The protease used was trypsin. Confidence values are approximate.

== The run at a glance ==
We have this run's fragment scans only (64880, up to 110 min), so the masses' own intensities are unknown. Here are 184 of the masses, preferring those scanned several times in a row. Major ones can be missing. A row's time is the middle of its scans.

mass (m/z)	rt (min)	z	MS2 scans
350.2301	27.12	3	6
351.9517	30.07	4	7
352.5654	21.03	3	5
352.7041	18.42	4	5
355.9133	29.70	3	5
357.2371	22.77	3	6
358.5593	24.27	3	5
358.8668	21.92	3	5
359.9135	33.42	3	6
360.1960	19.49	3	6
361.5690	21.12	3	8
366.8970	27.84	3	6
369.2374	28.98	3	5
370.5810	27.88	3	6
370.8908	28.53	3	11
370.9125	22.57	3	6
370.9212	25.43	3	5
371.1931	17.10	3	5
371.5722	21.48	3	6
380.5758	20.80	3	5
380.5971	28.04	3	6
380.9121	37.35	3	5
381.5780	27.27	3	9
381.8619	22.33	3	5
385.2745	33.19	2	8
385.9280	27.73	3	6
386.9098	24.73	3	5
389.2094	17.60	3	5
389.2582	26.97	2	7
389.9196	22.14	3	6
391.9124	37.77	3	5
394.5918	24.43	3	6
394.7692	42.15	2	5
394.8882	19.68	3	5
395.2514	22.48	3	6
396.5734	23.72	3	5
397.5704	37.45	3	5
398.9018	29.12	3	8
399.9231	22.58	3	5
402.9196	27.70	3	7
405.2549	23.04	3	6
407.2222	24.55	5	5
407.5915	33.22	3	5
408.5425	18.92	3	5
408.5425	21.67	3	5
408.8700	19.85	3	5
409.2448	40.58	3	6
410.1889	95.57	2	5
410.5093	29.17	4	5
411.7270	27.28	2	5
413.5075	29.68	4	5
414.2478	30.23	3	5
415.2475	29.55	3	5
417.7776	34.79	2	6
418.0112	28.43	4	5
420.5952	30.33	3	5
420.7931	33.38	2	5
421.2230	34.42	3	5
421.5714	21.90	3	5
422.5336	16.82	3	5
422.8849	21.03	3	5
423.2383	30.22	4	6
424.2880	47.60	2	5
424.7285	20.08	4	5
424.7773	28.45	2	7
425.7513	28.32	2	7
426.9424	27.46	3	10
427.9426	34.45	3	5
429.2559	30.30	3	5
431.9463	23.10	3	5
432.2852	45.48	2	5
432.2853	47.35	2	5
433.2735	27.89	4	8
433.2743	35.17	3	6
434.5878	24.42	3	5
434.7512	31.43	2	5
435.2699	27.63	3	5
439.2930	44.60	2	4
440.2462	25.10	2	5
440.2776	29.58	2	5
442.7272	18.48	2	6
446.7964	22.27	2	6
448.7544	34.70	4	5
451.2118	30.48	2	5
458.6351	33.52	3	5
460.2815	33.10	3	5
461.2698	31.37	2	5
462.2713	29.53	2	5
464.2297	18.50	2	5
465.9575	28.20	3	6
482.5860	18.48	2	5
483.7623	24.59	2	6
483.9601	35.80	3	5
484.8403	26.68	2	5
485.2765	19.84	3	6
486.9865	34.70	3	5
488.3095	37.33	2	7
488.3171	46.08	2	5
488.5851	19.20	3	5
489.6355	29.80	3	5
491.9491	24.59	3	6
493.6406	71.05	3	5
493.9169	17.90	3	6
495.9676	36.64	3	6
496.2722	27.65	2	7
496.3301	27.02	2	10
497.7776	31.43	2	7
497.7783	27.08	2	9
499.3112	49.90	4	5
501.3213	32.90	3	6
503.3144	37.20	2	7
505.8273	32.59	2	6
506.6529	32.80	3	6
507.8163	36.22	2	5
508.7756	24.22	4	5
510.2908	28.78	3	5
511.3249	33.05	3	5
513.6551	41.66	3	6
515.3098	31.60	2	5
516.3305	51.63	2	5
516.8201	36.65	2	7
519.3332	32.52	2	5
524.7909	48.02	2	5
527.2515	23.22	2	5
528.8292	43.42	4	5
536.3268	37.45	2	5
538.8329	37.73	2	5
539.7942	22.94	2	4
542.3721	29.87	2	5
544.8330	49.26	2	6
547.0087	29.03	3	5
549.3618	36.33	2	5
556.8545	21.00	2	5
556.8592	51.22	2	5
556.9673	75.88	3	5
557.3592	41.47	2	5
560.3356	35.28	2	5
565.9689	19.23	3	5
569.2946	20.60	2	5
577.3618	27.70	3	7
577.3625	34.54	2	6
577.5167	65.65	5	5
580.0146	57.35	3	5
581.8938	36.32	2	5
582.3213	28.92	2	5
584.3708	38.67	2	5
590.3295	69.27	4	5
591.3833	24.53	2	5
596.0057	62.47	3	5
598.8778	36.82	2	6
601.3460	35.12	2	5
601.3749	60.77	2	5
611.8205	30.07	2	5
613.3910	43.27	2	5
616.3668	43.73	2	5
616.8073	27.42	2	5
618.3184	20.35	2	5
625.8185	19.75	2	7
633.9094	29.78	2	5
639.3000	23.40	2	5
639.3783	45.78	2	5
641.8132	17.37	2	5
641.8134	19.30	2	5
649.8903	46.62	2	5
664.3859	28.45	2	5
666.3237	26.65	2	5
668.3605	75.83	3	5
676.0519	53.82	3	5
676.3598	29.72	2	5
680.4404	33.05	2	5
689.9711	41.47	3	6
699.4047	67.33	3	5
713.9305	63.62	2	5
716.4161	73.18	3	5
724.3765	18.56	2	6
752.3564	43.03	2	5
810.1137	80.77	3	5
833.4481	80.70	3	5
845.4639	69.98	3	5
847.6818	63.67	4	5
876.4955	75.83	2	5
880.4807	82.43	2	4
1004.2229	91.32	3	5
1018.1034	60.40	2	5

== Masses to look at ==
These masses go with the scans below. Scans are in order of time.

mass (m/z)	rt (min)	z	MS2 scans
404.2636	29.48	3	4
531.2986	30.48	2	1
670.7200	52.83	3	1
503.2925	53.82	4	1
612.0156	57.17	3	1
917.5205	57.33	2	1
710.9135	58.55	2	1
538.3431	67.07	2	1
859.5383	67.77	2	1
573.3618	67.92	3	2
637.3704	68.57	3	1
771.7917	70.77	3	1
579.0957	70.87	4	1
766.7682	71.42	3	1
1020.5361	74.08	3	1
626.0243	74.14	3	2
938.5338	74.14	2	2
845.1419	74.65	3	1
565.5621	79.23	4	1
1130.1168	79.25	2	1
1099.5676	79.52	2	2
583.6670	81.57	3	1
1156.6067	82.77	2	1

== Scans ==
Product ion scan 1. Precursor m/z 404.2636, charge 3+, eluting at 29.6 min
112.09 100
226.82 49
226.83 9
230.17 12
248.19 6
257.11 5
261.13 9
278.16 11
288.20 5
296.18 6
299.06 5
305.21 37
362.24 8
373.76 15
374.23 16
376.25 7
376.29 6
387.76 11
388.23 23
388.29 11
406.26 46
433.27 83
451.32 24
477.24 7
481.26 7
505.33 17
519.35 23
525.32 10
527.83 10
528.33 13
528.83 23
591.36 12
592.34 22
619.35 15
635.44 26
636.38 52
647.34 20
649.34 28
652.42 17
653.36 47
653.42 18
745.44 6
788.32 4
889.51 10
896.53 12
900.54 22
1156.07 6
Ion assignments: none
Proposed peptide: no confident match

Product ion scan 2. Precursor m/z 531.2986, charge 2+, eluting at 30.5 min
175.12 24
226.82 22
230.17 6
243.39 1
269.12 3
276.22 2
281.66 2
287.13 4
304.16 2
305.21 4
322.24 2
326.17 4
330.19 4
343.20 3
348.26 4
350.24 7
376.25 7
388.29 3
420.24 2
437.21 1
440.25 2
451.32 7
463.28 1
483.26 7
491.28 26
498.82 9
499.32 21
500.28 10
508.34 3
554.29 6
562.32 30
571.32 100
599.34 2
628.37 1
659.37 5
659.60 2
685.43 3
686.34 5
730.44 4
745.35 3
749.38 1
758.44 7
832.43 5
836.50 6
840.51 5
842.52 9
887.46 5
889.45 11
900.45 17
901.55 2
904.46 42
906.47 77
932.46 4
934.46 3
Ion assignments:
- 175.12: y1
- 304.16: y2
- 500.28: y4
- 571.32: y5
- 686.34: y6
- 376.25: b1
- 491.28: b2
- 562.32: b3
- 659.37: b4
- 758.44: b5
- 287.13: y2-NH3
- 483.26: y4-NH3
- 554.29: y5-NH3
- 348.26: a1
- 463.28: a2
- 730.44: a5
- 326.17: internal PVE
- 305.21: whole tag
Proposed peptide: [TMTpro]-ADAPVER - 0.99

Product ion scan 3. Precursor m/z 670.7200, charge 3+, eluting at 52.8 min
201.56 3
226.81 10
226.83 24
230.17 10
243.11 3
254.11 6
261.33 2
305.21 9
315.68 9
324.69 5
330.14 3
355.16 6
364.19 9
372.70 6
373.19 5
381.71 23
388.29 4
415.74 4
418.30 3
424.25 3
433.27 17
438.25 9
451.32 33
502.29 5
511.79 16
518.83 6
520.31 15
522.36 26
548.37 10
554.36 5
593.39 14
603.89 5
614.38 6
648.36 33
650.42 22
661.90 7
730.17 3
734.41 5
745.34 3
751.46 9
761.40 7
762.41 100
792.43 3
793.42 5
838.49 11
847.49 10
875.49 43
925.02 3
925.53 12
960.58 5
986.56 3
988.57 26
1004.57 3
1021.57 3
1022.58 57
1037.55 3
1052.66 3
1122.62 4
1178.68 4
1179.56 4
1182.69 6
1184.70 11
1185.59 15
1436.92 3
Ion assignments:
- 451.32: y1
- 522.36: y2
- 593.39: y3
- 650.42: y4
- 751.46: y5
- 838.49: y6
- 925.53: y7
- 1022.58: y8
- 511.79: y8 2+
- 433.27: b2
- 520.31: b3
- 648.36: b4
- 762.41: b5
- 875.49: b6
- 988.57: b7
- 1004.57: y8-H2O
- 502.29: b3-H2O
- 734.41: a5
- 847.49: a6
- 960.58: a7
- 243.11: internal QN
- 330.14: internal SQN
- 305.21: whole tag
Proposed peptide: [TMTpro]-GASQNIIPSSTGAAK[TMTpro] - 0.99

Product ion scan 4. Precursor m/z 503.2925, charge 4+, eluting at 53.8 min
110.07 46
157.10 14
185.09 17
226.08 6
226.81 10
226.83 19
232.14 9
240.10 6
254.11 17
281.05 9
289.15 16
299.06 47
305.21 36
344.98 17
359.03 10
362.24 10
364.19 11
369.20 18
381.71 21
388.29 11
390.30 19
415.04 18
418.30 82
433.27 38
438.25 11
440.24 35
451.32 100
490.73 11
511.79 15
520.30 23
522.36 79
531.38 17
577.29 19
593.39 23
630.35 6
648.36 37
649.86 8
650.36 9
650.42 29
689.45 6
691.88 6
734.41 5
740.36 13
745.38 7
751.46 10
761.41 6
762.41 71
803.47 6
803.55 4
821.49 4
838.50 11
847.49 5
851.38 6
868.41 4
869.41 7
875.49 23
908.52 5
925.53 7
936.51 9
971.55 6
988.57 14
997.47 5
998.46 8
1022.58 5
Same neutral mass as scan 3, in a different charge state. The peaks in common include that scan's y2, y3, y4, y5, y6, y7, y8 and y8 2+.
Ion assignments:
- 451.32: y1
- 522.36: y2
- 593.39: y3
- 650.42: y4
- 751.46: y5
- 838.50: y6
- 925.53: y7
- 1022.58: y8
- 511.79: y8 2+
- 362.24: b1
- 433.27: b2
- 520.30: b3
- 648.36: b4
- 762.41: b5
- 875.49: b6
- 988.57: b7
- 630.35: b4-H2O
- 745.38: b5-NH3
- 971.55: b7-NH3
- 157.10: internal PS-CO
- 185.09: internal PS
- 305.21: whole tag
Proposed peptide: [TMTpro]-GASQNIIPSSTGAAK[TMTpro] - 0.99
Likely co-fragmented peptide: [TMTpro]-LLTGIHNEDTIEQYHAHGR, 5+, precursor 502.46. Ions: y2 232.14, y3 369.20, y4 440.24, b2 531.38, y5 577.29, b4 689.45, y6 740.36

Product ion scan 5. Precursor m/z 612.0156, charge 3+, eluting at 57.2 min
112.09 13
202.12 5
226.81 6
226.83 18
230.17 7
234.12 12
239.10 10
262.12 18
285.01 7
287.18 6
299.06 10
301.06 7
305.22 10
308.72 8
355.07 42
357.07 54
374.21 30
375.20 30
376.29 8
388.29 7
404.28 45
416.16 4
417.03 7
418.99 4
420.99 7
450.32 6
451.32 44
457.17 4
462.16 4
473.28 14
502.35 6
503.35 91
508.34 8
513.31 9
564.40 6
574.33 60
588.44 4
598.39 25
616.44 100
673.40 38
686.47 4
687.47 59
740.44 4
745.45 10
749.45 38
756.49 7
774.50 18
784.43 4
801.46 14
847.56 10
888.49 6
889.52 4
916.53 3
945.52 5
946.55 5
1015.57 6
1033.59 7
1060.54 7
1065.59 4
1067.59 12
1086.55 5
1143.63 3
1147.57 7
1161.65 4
Ion assignments:
- 375.20: y3
- 1060.54: y10
- 1147.57: y11
- 404.28: b1
- 503.35: b2
- 616.44: b3
- 687.47: b4
- 774.50: b5
- 784.43: y7-H2O
- 756.49: b5-H2O
- 1015.57: b8-NH3
- 1143.63: b9-NH3
- 376.29: a1
- 588.44: a3
- 112.09: imm(R-NH3)
- 305.22: whole tag
Proposed peptide: [TMTpro]-VVLASNGSQVTVSP[Oxidation]R - 0.40; else something else - 0.60

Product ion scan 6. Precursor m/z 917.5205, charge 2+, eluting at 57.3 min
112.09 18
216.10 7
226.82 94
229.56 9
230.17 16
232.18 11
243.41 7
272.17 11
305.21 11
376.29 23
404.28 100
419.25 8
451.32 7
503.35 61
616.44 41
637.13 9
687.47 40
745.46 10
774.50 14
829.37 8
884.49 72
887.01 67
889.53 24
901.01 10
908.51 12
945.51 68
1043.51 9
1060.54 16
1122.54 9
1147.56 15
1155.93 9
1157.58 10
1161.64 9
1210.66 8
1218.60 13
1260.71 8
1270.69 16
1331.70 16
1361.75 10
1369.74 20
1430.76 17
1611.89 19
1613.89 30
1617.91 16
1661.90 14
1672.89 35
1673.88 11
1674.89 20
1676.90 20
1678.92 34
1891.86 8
Ion assignments: none
Proposed peptide: unassigned

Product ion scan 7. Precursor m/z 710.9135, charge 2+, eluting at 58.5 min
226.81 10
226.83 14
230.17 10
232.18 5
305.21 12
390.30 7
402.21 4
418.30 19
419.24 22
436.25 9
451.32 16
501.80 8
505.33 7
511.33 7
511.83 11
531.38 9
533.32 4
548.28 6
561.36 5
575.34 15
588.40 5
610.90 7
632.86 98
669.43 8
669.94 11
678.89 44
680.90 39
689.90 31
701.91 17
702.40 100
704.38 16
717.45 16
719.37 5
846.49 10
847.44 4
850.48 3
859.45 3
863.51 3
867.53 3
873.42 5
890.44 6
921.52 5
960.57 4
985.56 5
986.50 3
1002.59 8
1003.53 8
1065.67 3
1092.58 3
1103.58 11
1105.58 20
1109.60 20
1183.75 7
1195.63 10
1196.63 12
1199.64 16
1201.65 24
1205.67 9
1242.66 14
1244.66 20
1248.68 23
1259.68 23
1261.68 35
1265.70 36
Ion assignments:
- 419.24: y3
- 575.34: y4
- 704.38: y5
- 890.44: y7
- 1003.53: y8
- 418.30: b1
- 531.38: b2
- 588.40: b3
- 717.45: b4
- 846.49: b5
- 1002.59: b6
- 501.80: b6 2+
- 402.21: y3-NH3
- 873.42: y7-NH3
- 986.50: y8-NH3
- 985.56: b6-NH3
- 390.30: a1
- 701.91: precursor-H2O 2+
- 702.40: precursor-NH3 2+
- 305.21: whole tag
Proposed peptide: [TMTpro]-LLGEERPFR - 0.99

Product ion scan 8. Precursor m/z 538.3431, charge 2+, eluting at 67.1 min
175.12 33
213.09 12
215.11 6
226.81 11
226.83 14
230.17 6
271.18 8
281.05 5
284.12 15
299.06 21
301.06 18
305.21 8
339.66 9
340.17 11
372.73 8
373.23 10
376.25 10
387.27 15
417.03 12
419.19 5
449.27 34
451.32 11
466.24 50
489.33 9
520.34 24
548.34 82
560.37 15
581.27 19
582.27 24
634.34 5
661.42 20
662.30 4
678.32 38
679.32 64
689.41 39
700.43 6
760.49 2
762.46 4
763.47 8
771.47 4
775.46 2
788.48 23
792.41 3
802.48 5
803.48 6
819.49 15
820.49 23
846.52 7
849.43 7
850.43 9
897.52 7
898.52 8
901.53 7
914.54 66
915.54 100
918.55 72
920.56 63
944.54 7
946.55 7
Ion assignments:
- 175.12: y1
- 387.27: y3
- 700.43: y6
- 376.25: b1
- 489.33: b2
- 560.37: b3
- 689.41: b4
- 788.48: b5
- 271.18: y2-NH3
- 661.42: a4
- 760.49: a5
- 305.21: whole tag
Proposed peptide: [TMTpro]-ALAEVLR - 0.90

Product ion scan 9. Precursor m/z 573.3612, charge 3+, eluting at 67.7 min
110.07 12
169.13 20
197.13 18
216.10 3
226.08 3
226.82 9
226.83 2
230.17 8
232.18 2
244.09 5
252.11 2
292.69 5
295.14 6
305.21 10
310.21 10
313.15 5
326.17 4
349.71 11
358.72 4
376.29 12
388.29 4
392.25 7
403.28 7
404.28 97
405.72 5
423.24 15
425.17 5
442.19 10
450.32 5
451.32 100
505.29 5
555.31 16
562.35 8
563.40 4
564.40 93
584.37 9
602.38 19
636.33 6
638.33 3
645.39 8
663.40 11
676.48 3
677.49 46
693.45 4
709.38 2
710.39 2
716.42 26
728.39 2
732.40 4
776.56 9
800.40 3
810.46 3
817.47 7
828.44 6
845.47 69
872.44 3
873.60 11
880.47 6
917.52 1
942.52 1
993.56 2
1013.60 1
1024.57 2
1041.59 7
Ion assignments:
- 451.32: y1
- 564.40: y2
- 677.49: y3
- 776.56: y4
- 873.60: y5
- 404.28: b1
- 602.38: b3
- 716.42: b4
- 845.47: b5
- 942.52: b6
- 1041.59: b7
- 584.37: b3-H2O
- 828.44: b5-NH3
- 1024.57: b7-NH3
- 376.29: a1
- 817.47: a5
- 1013.60: a7
- 169.13: internal PV-CO
- 197.13: internal PV
- 216.10: internal TN
- 226.08: internal NE-H2O
- 244.09: internal NE
- 295.14: internal PTN-H2O
- 310.21: internal PVI
- 313.15: internal PTN
- 326.17: internal EPV
- 442.19: internal PTNE
- 305.21: whole tag
Proposed peptide: [TMTpro]-VPTNEPVIIK[TMTpro] - 0.99
Likely co-fragmented peptide: [TMTpro]-SGITFSQELK[TMTpro], 3+, precursor 573.34. Ions: b3 562.35, b4 663.40, y3 693.45, b5 810.46

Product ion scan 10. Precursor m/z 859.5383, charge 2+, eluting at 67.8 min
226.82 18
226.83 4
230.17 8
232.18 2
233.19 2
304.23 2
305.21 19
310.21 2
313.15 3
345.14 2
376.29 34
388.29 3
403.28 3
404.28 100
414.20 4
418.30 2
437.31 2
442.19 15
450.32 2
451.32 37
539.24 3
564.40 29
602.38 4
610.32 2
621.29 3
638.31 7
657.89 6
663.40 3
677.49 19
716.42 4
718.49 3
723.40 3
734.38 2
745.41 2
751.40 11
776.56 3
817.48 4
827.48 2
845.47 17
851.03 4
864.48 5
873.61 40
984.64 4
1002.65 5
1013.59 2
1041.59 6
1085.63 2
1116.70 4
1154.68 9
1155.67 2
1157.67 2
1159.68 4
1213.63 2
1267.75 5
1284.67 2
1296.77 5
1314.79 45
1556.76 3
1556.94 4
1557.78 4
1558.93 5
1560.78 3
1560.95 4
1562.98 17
The same neutral mass as scan 9, at another charge and at about the same time. Recurring here: scan 9's b4, b5, b7, y1, y2, y3, y4 and y5.
Ion assignments:
- 451.32: y1
- 564.40: y2
- 677.49: y3
- 776.56: y4
- 873.61: y5
- 437.31: y5 2+
- 1002.65: y6
- 1116.70: y7
- 1314.79: y9
- 657.89: y9 2+
- 404.28: b1
- 602.38: b3
- 716.42: b4
- 845.47: b5
- 1041.59: b7
- 1154.68: b8
- 1267.75: b9
- 984.64: y6-H2O
- 1296.77: y9-H2O
- 376.29: a1
- 817.48: a5
- 1013.59: a7
- 851.03: precursor-NH3 2+
- 310.21: internal PVI
- 313.15: internal PTN
- 345.14: internal TNE
- 442.19: internal PTNE
- 539.24: internal PTNEP
- 638.31: internal PTNEPV
- 305.21: whole tag
Proposed peptide: [TMTpro]-VPTNEPVIIK[TMTpro] - 0.99

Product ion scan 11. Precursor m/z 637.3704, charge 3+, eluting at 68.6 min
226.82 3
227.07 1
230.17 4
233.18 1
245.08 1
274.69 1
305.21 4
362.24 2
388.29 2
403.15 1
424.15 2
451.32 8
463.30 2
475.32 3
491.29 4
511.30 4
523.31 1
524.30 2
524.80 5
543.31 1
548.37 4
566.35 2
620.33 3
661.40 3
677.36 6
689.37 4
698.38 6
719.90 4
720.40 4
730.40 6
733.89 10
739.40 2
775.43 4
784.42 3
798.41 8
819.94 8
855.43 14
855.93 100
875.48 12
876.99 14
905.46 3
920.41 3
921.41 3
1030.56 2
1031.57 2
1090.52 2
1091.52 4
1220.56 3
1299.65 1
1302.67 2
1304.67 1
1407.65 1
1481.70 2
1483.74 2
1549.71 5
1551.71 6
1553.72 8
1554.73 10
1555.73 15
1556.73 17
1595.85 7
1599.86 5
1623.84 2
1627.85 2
Ion assignments:
- 451.32: y1
- 566.35: y2
- 511.30: y6 2+
- 362.24: b1
- 475.32: b2
- 661.40: b3
- 523.31: b6 2+
- 730.40: b10 2+
- 543.31: b7-NH3 2+
- 305.21: whole tag
Proposed peptide: [TMTpro]-GIWLDRGELDK[TMTpro] - 0.90

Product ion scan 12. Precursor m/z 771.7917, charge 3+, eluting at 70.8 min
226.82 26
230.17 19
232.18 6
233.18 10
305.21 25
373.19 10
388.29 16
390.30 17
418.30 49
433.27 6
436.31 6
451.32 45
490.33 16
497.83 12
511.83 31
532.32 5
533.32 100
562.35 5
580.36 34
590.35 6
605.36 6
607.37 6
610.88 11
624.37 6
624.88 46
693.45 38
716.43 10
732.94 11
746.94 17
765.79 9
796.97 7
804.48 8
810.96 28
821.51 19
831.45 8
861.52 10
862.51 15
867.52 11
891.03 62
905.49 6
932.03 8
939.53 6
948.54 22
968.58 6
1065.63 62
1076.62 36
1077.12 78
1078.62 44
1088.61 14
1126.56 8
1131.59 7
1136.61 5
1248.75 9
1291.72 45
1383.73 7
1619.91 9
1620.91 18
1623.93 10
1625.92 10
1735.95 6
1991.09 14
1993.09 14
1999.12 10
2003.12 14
Ion assignments:
- 451.32: y1
- 580.36: y2
- 693.45: y3
- 821.51: y4
- 968.58: y5
- 1065.63: y6
- 1291.72: y8
- 862.51: y9 2+
- 891.03: y10 2+
- 948.54: y11 2+
- 418.30: b1
- 533.32: b2
- 590.35: b3
- 511.83: b4 2+
- 1248.75: b6
- 624.88: b6 2+
- 746.94: b8 2+
- 1620.91: b9
- 810.96: b9 2+
- 932.03: b11 2+
- 804.48: y4-NH3
- 939.53: y11-H2O 2+
- 390.30: a1
- 562.35: a3
- 765.79: precursor-H2O 3+
- 373.19: internal PFQ
- 490.33: internal GK[TMTpro]
- 605.36: internal N[Deamidated]GK[TMTpro]
- 716.43: internal GK[TMTpro]PE
- 305.21: whole tag
Proposed peptide: [TMTpro]-LN[Deamidated]GK[TMTpro]PEPFQLEK[TMTpro] - 0.99

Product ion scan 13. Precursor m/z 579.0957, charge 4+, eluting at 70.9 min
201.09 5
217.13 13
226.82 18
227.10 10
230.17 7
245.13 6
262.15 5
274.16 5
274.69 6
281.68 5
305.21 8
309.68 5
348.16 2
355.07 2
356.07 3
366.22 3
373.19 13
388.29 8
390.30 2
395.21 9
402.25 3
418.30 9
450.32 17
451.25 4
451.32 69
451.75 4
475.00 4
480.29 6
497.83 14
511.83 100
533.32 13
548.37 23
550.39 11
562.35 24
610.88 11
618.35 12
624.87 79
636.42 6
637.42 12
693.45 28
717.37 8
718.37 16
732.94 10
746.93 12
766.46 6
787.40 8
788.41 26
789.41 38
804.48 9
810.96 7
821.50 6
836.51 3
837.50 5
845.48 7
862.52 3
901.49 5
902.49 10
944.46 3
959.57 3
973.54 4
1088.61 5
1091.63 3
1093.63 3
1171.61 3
The same neutral mass as scan 12, at another charge and at about the same time. Recurring here: that scan's b4 2+, b6 2+, b8 2+, b9 2+, y1, y3, y4 and y9 2+.
Ion assignments:
- 451.32: y1
- 693.45: y3
- 821.50: y4
- 862.52: y9 2+
- 418.30: b1
- 533.32: b2
- 511.83: b4 2+
- 624.87: b6 2+
- 746.93: b8 2+
- 810.96: b9 2+
- 281.68: y2-H2O 2+
- 804.48: y4-NH3
- 402.25: y4-H2O 2+
- 390.30: a1
- 562.35: a3
- 217.13: internal PF-CO
- 227.10: internal PE
- 245.13: internal PF
- 373.19: internal PFQ
- 305.21: whole tag
Proposed peptide: [TMTpro]-LN[Deamidated]GK[TMTpro]PEPFQLEK[TMTpro] - 0.99

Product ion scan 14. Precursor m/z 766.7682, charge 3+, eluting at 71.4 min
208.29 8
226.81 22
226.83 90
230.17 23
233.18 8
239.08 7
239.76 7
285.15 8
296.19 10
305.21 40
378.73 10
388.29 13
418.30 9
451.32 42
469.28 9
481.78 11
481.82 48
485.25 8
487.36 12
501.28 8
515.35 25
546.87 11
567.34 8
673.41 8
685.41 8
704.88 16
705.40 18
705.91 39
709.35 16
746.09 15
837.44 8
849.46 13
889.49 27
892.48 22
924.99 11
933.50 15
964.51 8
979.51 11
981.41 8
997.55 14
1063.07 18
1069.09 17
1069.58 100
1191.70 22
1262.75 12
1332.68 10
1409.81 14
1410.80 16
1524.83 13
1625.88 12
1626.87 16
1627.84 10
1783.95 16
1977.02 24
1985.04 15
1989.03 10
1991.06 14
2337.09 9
Ion assignments:
- 451.32: y1
- 481.82: y5 2+
- 1191.70: y8
- 1262.75: y9
- 1409.81: y10
- 705.40: y10 2+
- 1524.83: y11
- 1625.88: y12
- 1783.95: y14
- 892.48: y14 2+
- 515.35: b2
- 673.41: b4
- 889.49: b6
- 487.36: a2
- 305.21: whole tag
- 1410.80: y10 iso1
Proposed peptide: [TMTpro]-PISATDFAGGDEIIRK[TMTpro] - 0.99

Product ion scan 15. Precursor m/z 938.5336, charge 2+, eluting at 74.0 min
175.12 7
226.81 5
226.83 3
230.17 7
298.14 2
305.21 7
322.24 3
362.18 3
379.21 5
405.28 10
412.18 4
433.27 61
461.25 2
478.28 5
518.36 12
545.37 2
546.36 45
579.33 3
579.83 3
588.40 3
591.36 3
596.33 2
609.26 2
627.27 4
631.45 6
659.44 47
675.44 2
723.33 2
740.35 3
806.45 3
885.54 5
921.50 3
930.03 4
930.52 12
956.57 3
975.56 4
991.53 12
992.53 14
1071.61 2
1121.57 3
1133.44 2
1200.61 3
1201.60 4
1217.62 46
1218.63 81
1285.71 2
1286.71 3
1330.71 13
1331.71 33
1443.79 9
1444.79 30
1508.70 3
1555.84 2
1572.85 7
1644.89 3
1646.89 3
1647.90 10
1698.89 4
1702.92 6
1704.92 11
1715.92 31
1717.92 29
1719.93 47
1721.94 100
Ion assignments:
- 175.12: y1
- 379.21: y3
- 478.28: y4
- 591.36: y5
- 806.45: y7
- 991.53: y9
- 1217.62: y11
- 1330.71: y12
- 1443.79: y13
- 433.27: b1
- 546.36: b2
- 659.44: b3
- 885.54: b5
- 956.57: b6
- 1285.71: b9
- 362.18: y3-NH3
- 461.25: y4-NH3
- 1200.61: y11-NH3
- 405.28: a1
- 518.36: a2
- 631.45: a3
- 930.03: precursor-NH3 2+
- 298.14: internal PEA
- 412.18: internal PEAN
- 627.27: internal PEANSQ
- 305.21: whole tag
- 992.53: y9 iso1
- 1201.60: y11-NH3 iso1
- 1286.71: b9 iso1
Proposed peptide: [TMTpro]-QILPEANSQIVGFR - 0.99

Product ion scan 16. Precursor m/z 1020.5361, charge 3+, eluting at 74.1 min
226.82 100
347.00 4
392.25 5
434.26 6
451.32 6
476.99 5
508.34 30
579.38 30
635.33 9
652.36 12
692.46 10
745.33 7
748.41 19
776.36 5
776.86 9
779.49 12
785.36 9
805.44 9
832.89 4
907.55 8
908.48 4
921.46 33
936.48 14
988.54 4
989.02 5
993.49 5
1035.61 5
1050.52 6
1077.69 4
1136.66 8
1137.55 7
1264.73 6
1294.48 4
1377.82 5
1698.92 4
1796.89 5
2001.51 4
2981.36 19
Ion assignments:
- 451.32: y1
- 508.34: y2
- 579.38: y3
- 692.46: y4
- 779.49: y5
- 907.55: y6
- 1035.61: y8
- 1136.66: y9
- 1264.73: y11
- 1377.82: y12
- 392.25: b1
- 635.33: b4
- 748.41: b5
- 805.44: b6
- 936.48: b7
- 993.49: b8
- 1050.52: b9
- 1137.55: b10
- 908.48: a7
Proposed peptide: [TMTpro]-SDGALGMGGSSGSNSLLGATGAQSLAGK[TMTpro] - 0.99

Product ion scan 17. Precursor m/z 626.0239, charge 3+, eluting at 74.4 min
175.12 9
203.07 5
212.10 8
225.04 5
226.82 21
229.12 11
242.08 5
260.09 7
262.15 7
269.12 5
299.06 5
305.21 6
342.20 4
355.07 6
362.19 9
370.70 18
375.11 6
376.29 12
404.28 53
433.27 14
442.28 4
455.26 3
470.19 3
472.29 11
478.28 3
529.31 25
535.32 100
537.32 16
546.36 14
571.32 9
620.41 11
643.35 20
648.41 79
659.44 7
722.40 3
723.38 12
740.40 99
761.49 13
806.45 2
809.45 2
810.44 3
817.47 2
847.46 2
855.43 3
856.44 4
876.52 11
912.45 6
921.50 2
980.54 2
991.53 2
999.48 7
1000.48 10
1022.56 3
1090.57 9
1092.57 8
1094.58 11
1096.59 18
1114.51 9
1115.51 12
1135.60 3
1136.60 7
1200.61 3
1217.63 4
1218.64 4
The same neutral mass as scan 15, in a different charge state and at about the same time. Shared peaks include that scan's b1, b2, b3, y1, y4, y7, y9 and y11.
Ion assignments:
- 175.12: y1
- 478.28: y4
- 806.45: y7
- 991.53: y9
- 1217.63: y11
- 722.40: y13 2+
- 433.27: b1
- 546.36: b2
- 659.44: b3
- 1200.61: y11-NH3
- 305.21: whole tag
- 1218.64: y11 iso1
Proposed peptide: [TMTpro]-QILPEANSQIVGFR - 0.90
Likely co-fragmented peptide: [TMTpro]-VMILDSGDPNGPLSR, 3+, precursor 625.67. Ions: y2 262.15, y4 472.29, y5 529.31, b2 535.32, y6 643.35, b3 648.41, y7 740.40, b4 761.49, y8 855.43, b5 876.52, y9 912.45, y11 1114.51, b8 1135.60

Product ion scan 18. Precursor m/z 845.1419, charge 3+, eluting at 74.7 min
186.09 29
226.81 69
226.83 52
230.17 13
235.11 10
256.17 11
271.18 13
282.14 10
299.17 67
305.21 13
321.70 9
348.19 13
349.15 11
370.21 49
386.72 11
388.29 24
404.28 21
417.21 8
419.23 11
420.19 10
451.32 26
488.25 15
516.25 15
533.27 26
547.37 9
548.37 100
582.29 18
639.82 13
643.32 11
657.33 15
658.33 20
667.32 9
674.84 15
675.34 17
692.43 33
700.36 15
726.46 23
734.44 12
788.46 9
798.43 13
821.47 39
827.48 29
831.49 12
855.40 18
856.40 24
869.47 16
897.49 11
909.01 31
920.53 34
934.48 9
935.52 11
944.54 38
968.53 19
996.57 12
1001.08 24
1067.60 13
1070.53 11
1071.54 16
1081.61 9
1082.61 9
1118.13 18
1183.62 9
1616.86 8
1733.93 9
Ion assignments:
- 451.32: y1
- 548.37: y2
- 692.43: y4
- 821.47: y5
- 920.53: y6
- 726.46: y8 2+
- 827.48: y10 2+
- 909.01: y11 2+
- 944.54: y12 2+
- 1001.08: y13 2+
- 1082.61: y14 2+
- 1118.13: y15 2+
- 186.09: b2
- 299.17: b3
- 370.21: b4
- 533.27: b5
- 282.14: b3-NH3
- 516.25: b5-NH3
- 700.36: b7-NH3
- 271.18: a3
- 235.11: internal AY
- 256.17: internal ALA
- 348.19: internal LAY
- 419.23: internal ALAY
- 734.44: internal SDK[TMTpro]V
- 798.43: internal YSDK[TMTpro]
- 305.21: whole tag
Proposed peptide: NALAYLAYSDK[TMTpro]VVEGSPK[TMTpro] - 0.99

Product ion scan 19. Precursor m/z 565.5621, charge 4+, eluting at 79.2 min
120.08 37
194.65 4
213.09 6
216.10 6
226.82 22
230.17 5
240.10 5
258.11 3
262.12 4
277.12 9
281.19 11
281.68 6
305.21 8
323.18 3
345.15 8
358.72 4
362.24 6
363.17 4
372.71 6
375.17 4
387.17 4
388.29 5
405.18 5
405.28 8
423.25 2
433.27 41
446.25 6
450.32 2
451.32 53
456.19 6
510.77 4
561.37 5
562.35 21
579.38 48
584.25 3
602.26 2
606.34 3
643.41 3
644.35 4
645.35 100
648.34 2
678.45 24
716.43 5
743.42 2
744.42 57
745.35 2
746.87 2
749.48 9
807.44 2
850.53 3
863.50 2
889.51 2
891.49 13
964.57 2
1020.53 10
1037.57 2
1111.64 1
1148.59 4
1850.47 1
Ion assignments:
- 451.32: y1
- 579.38: y2
- 678.45: y3
- 749.48: y4
- 850.53: y5
- 964.57: y6
- 1111.64: y7
- 362.24: b1
- 433.27: b2
- 645.35: b4
- 744.42: b5
- 891.49: b6
- 1020.53: b7
- 1148.59: b8
- 561.37: y2-H2O
- 562.35: y2-NH3
- 281.68: y2-NH3 2+
- 405.28: a2
- 716.43: a5
- 863.50: a6
- 213.09: internal PD
- 216.10: internal NT
- 240.10: internal EQ-H2O
- 258.11: internal EQ
- 262.12: internal FN
- 277.12: internal FE
- 345.15: internal FNT-H2O
- 363.17: internal FNT
- 387.17: internal FEQ-H2O
- 405.18: internal FEQ
- 120.08: imm(F)
- 305.21: whole tag
Proposed peptide: [TMTpro]-GAPDVFEQFNTAVQK[TMTpro] - 0.99

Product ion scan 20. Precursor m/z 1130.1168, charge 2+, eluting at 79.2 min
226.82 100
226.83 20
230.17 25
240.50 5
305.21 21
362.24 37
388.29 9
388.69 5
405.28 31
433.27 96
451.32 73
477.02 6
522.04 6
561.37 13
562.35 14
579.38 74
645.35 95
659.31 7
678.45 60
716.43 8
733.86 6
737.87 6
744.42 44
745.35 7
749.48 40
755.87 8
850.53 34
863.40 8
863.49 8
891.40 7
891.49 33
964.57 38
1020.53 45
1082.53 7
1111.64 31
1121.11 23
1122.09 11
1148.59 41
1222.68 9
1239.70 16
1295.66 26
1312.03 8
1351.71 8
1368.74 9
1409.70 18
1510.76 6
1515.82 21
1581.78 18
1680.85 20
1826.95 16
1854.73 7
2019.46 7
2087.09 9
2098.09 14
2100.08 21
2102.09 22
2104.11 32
The same neutral mass as scan 19, in a different charge state and at about the same time. The peaks in common include scan 19's b8, y1, y2, y3, y4, y5, y6 and y7.
Ion assignments:
- 451.32: y1
- 579.38: y2
- 678.45: y3
- 749.48: y4
- 850.53: y5
- 964.57: y6
- 1111.64: y7
- 1239.70: y8
- 1368.74: y9
- 1515.82: y10
- 1826.95: y13
- 362.24: b1
- 433.27: b2
- 645.35: b4
- 744.42: b5
- 891.49: b6
- 1020.53: b7
- 1148.59: b8
- 1295.66: b9
- 1409.70: b10
- 1510.76: b11
- 1581.78: b12
- 1680.85: b13
- 561.37: y2-H2O
- 562.35: y2-NH3
- 1222.68: y8-NH3
- 1351.71: y9-NH3
- 405.28: a2
- 716.43: a5
- 863.49: a6
- 1121.11: precursor-H2O 2+
- 305.21: whole tag
Proposed peptide: [TMTpro]-GAPDVFEQFNTAVQK[TMTpro] - 0.99

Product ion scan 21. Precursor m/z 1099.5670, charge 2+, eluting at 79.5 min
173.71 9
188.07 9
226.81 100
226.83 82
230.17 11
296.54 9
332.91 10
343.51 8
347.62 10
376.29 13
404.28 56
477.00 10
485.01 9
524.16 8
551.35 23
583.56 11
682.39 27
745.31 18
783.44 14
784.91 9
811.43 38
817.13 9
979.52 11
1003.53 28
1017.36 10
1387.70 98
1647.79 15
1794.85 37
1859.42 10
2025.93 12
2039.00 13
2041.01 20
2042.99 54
Ion assignments:
- 1003.53: y11
- 1387.70: y15
- 1647.79: y17
- 1794.85: y18
- 404.28: b1
- 551.35: b2
- 682.39: b3
- 811.43: b4
- 979.52: b6
- 376.29: a1
- 783.44: a4
Proposed peptide: [TMTpro]-VFMQ[Deamidated]PASEGTGIIAGGAMR - 0.90

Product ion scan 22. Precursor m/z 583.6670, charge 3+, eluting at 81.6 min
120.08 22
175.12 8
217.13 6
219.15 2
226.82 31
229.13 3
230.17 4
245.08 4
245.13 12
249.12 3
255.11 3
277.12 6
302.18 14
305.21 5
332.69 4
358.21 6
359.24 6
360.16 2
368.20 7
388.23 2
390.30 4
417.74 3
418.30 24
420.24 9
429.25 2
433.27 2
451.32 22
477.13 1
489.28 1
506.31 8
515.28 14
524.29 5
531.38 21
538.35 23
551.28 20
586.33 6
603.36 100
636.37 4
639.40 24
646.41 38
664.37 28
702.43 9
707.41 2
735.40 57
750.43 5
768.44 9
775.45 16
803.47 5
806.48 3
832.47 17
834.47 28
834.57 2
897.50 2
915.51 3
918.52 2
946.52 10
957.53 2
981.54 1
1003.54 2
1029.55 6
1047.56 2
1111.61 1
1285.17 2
Ion assignments:
- 175.12: y1
- 359.24: y3
- 506.31: y4
- 603.36: y5
- 302.18: y5 2+
- 702.43: y6
- 803.47: y7
- 418.30: b1
- 531.38: b2
- 646.41: b3
- 775.45: b4
- 832.47: b5
- 946.52: b6
- 1047.56: b7
- 229.13: y2-NH3
- 489.28: y4-NH3
- 586.33: y5-NH3
- 1029.55: b7-H2O
- 390.30: a1
- 918.52: a6
- 217.13: internal PF-CO
- 245.08: internal DE
- 245.13: internal PF
- 358.21: internal PFI
- 429.25: internal PFIA
- 120.08: imm(F)
- 305.21: whole tag
Proposed peptide: [TMTpro]-LLDEGNTVPFIAR - 0.99

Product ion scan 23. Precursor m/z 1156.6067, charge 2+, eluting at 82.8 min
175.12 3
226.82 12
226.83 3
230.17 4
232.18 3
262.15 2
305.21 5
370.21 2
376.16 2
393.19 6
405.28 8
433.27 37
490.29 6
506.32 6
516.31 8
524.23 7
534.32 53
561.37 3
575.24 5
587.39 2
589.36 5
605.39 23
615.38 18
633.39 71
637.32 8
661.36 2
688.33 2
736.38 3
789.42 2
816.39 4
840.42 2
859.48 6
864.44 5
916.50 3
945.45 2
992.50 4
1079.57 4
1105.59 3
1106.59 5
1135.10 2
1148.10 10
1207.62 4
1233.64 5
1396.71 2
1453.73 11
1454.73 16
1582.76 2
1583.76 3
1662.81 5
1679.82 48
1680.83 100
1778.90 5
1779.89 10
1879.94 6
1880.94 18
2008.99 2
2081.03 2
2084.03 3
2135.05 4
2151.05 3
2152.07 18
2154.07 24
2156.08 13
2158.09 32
Ion assignments: none
Proposed peptide: no peptide assigned

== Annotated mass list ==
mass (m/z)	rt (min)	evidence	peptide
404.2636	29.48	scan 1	not assigned
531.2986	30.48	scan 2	[TMTpro]-ADAPVER
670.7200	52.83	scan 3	[TMTpro]-GASQNIIPSSTGAAK[TMTpro]
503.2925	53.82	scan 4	[TMTpro]-GASQNIIPSSTGAAK[TMTpro]
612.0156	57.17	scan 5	[TMTpro]-VVLASNGSQVTVSP[Oxidation]R (only a guess)
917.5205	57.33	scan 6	not assigned
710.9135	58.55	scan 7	[TMTpro]-LLGEERPFR
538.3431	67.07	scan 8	[TMTpro]-ALAEVLR
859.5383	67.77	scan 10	[TMTpro]-VPTNEPVIIK[TMTpro]
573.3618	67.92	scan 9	[TMTpro]-VPTNEPVIIK[TMTpro]
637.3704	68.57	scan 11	[TMTpro]-GIWLDRGELDK[TMTpro]
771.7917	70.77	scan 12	[TMTpro]-LN[Deamidated]GK[TMTpro]PEPFQLEK[TMTpro]
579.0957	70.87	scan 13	[TMTpro]-LN[Deamidated]GK[TMTpro]PEPFQLEK[TMTpro]
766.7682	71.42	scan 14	[TMTpro]-PISATDFAGGDEIIRK[TMTpro]
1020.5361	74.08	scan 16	[TMTpro]-SDGALGMGGSSGSNSLLGATGAQSLAGK[TMTpro]
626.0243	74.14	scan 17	[TMTpro]-QILPEANSQIVGFR
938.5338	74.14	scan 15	[TMTpro]-QILPEANSQIVGFR
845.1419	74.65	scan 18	NALAYLAYSDK[TMTpro]VVEGSPK[TMTpro]
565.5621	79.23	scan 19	[TMTpro]-GAPDVFEQFNTAVQK[TMTpro]
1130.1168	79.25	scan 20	[TMTpro]-GAPDVFEQFNTAVQK[TMTpro]
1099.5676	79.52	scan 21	[TMTpro]-VFMQ[Deamidated]PASEGTGIIAGGAMR
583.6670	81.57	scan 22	[TMTpro]-LLDEGNTVPFIAR
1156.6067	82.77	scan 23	not assigned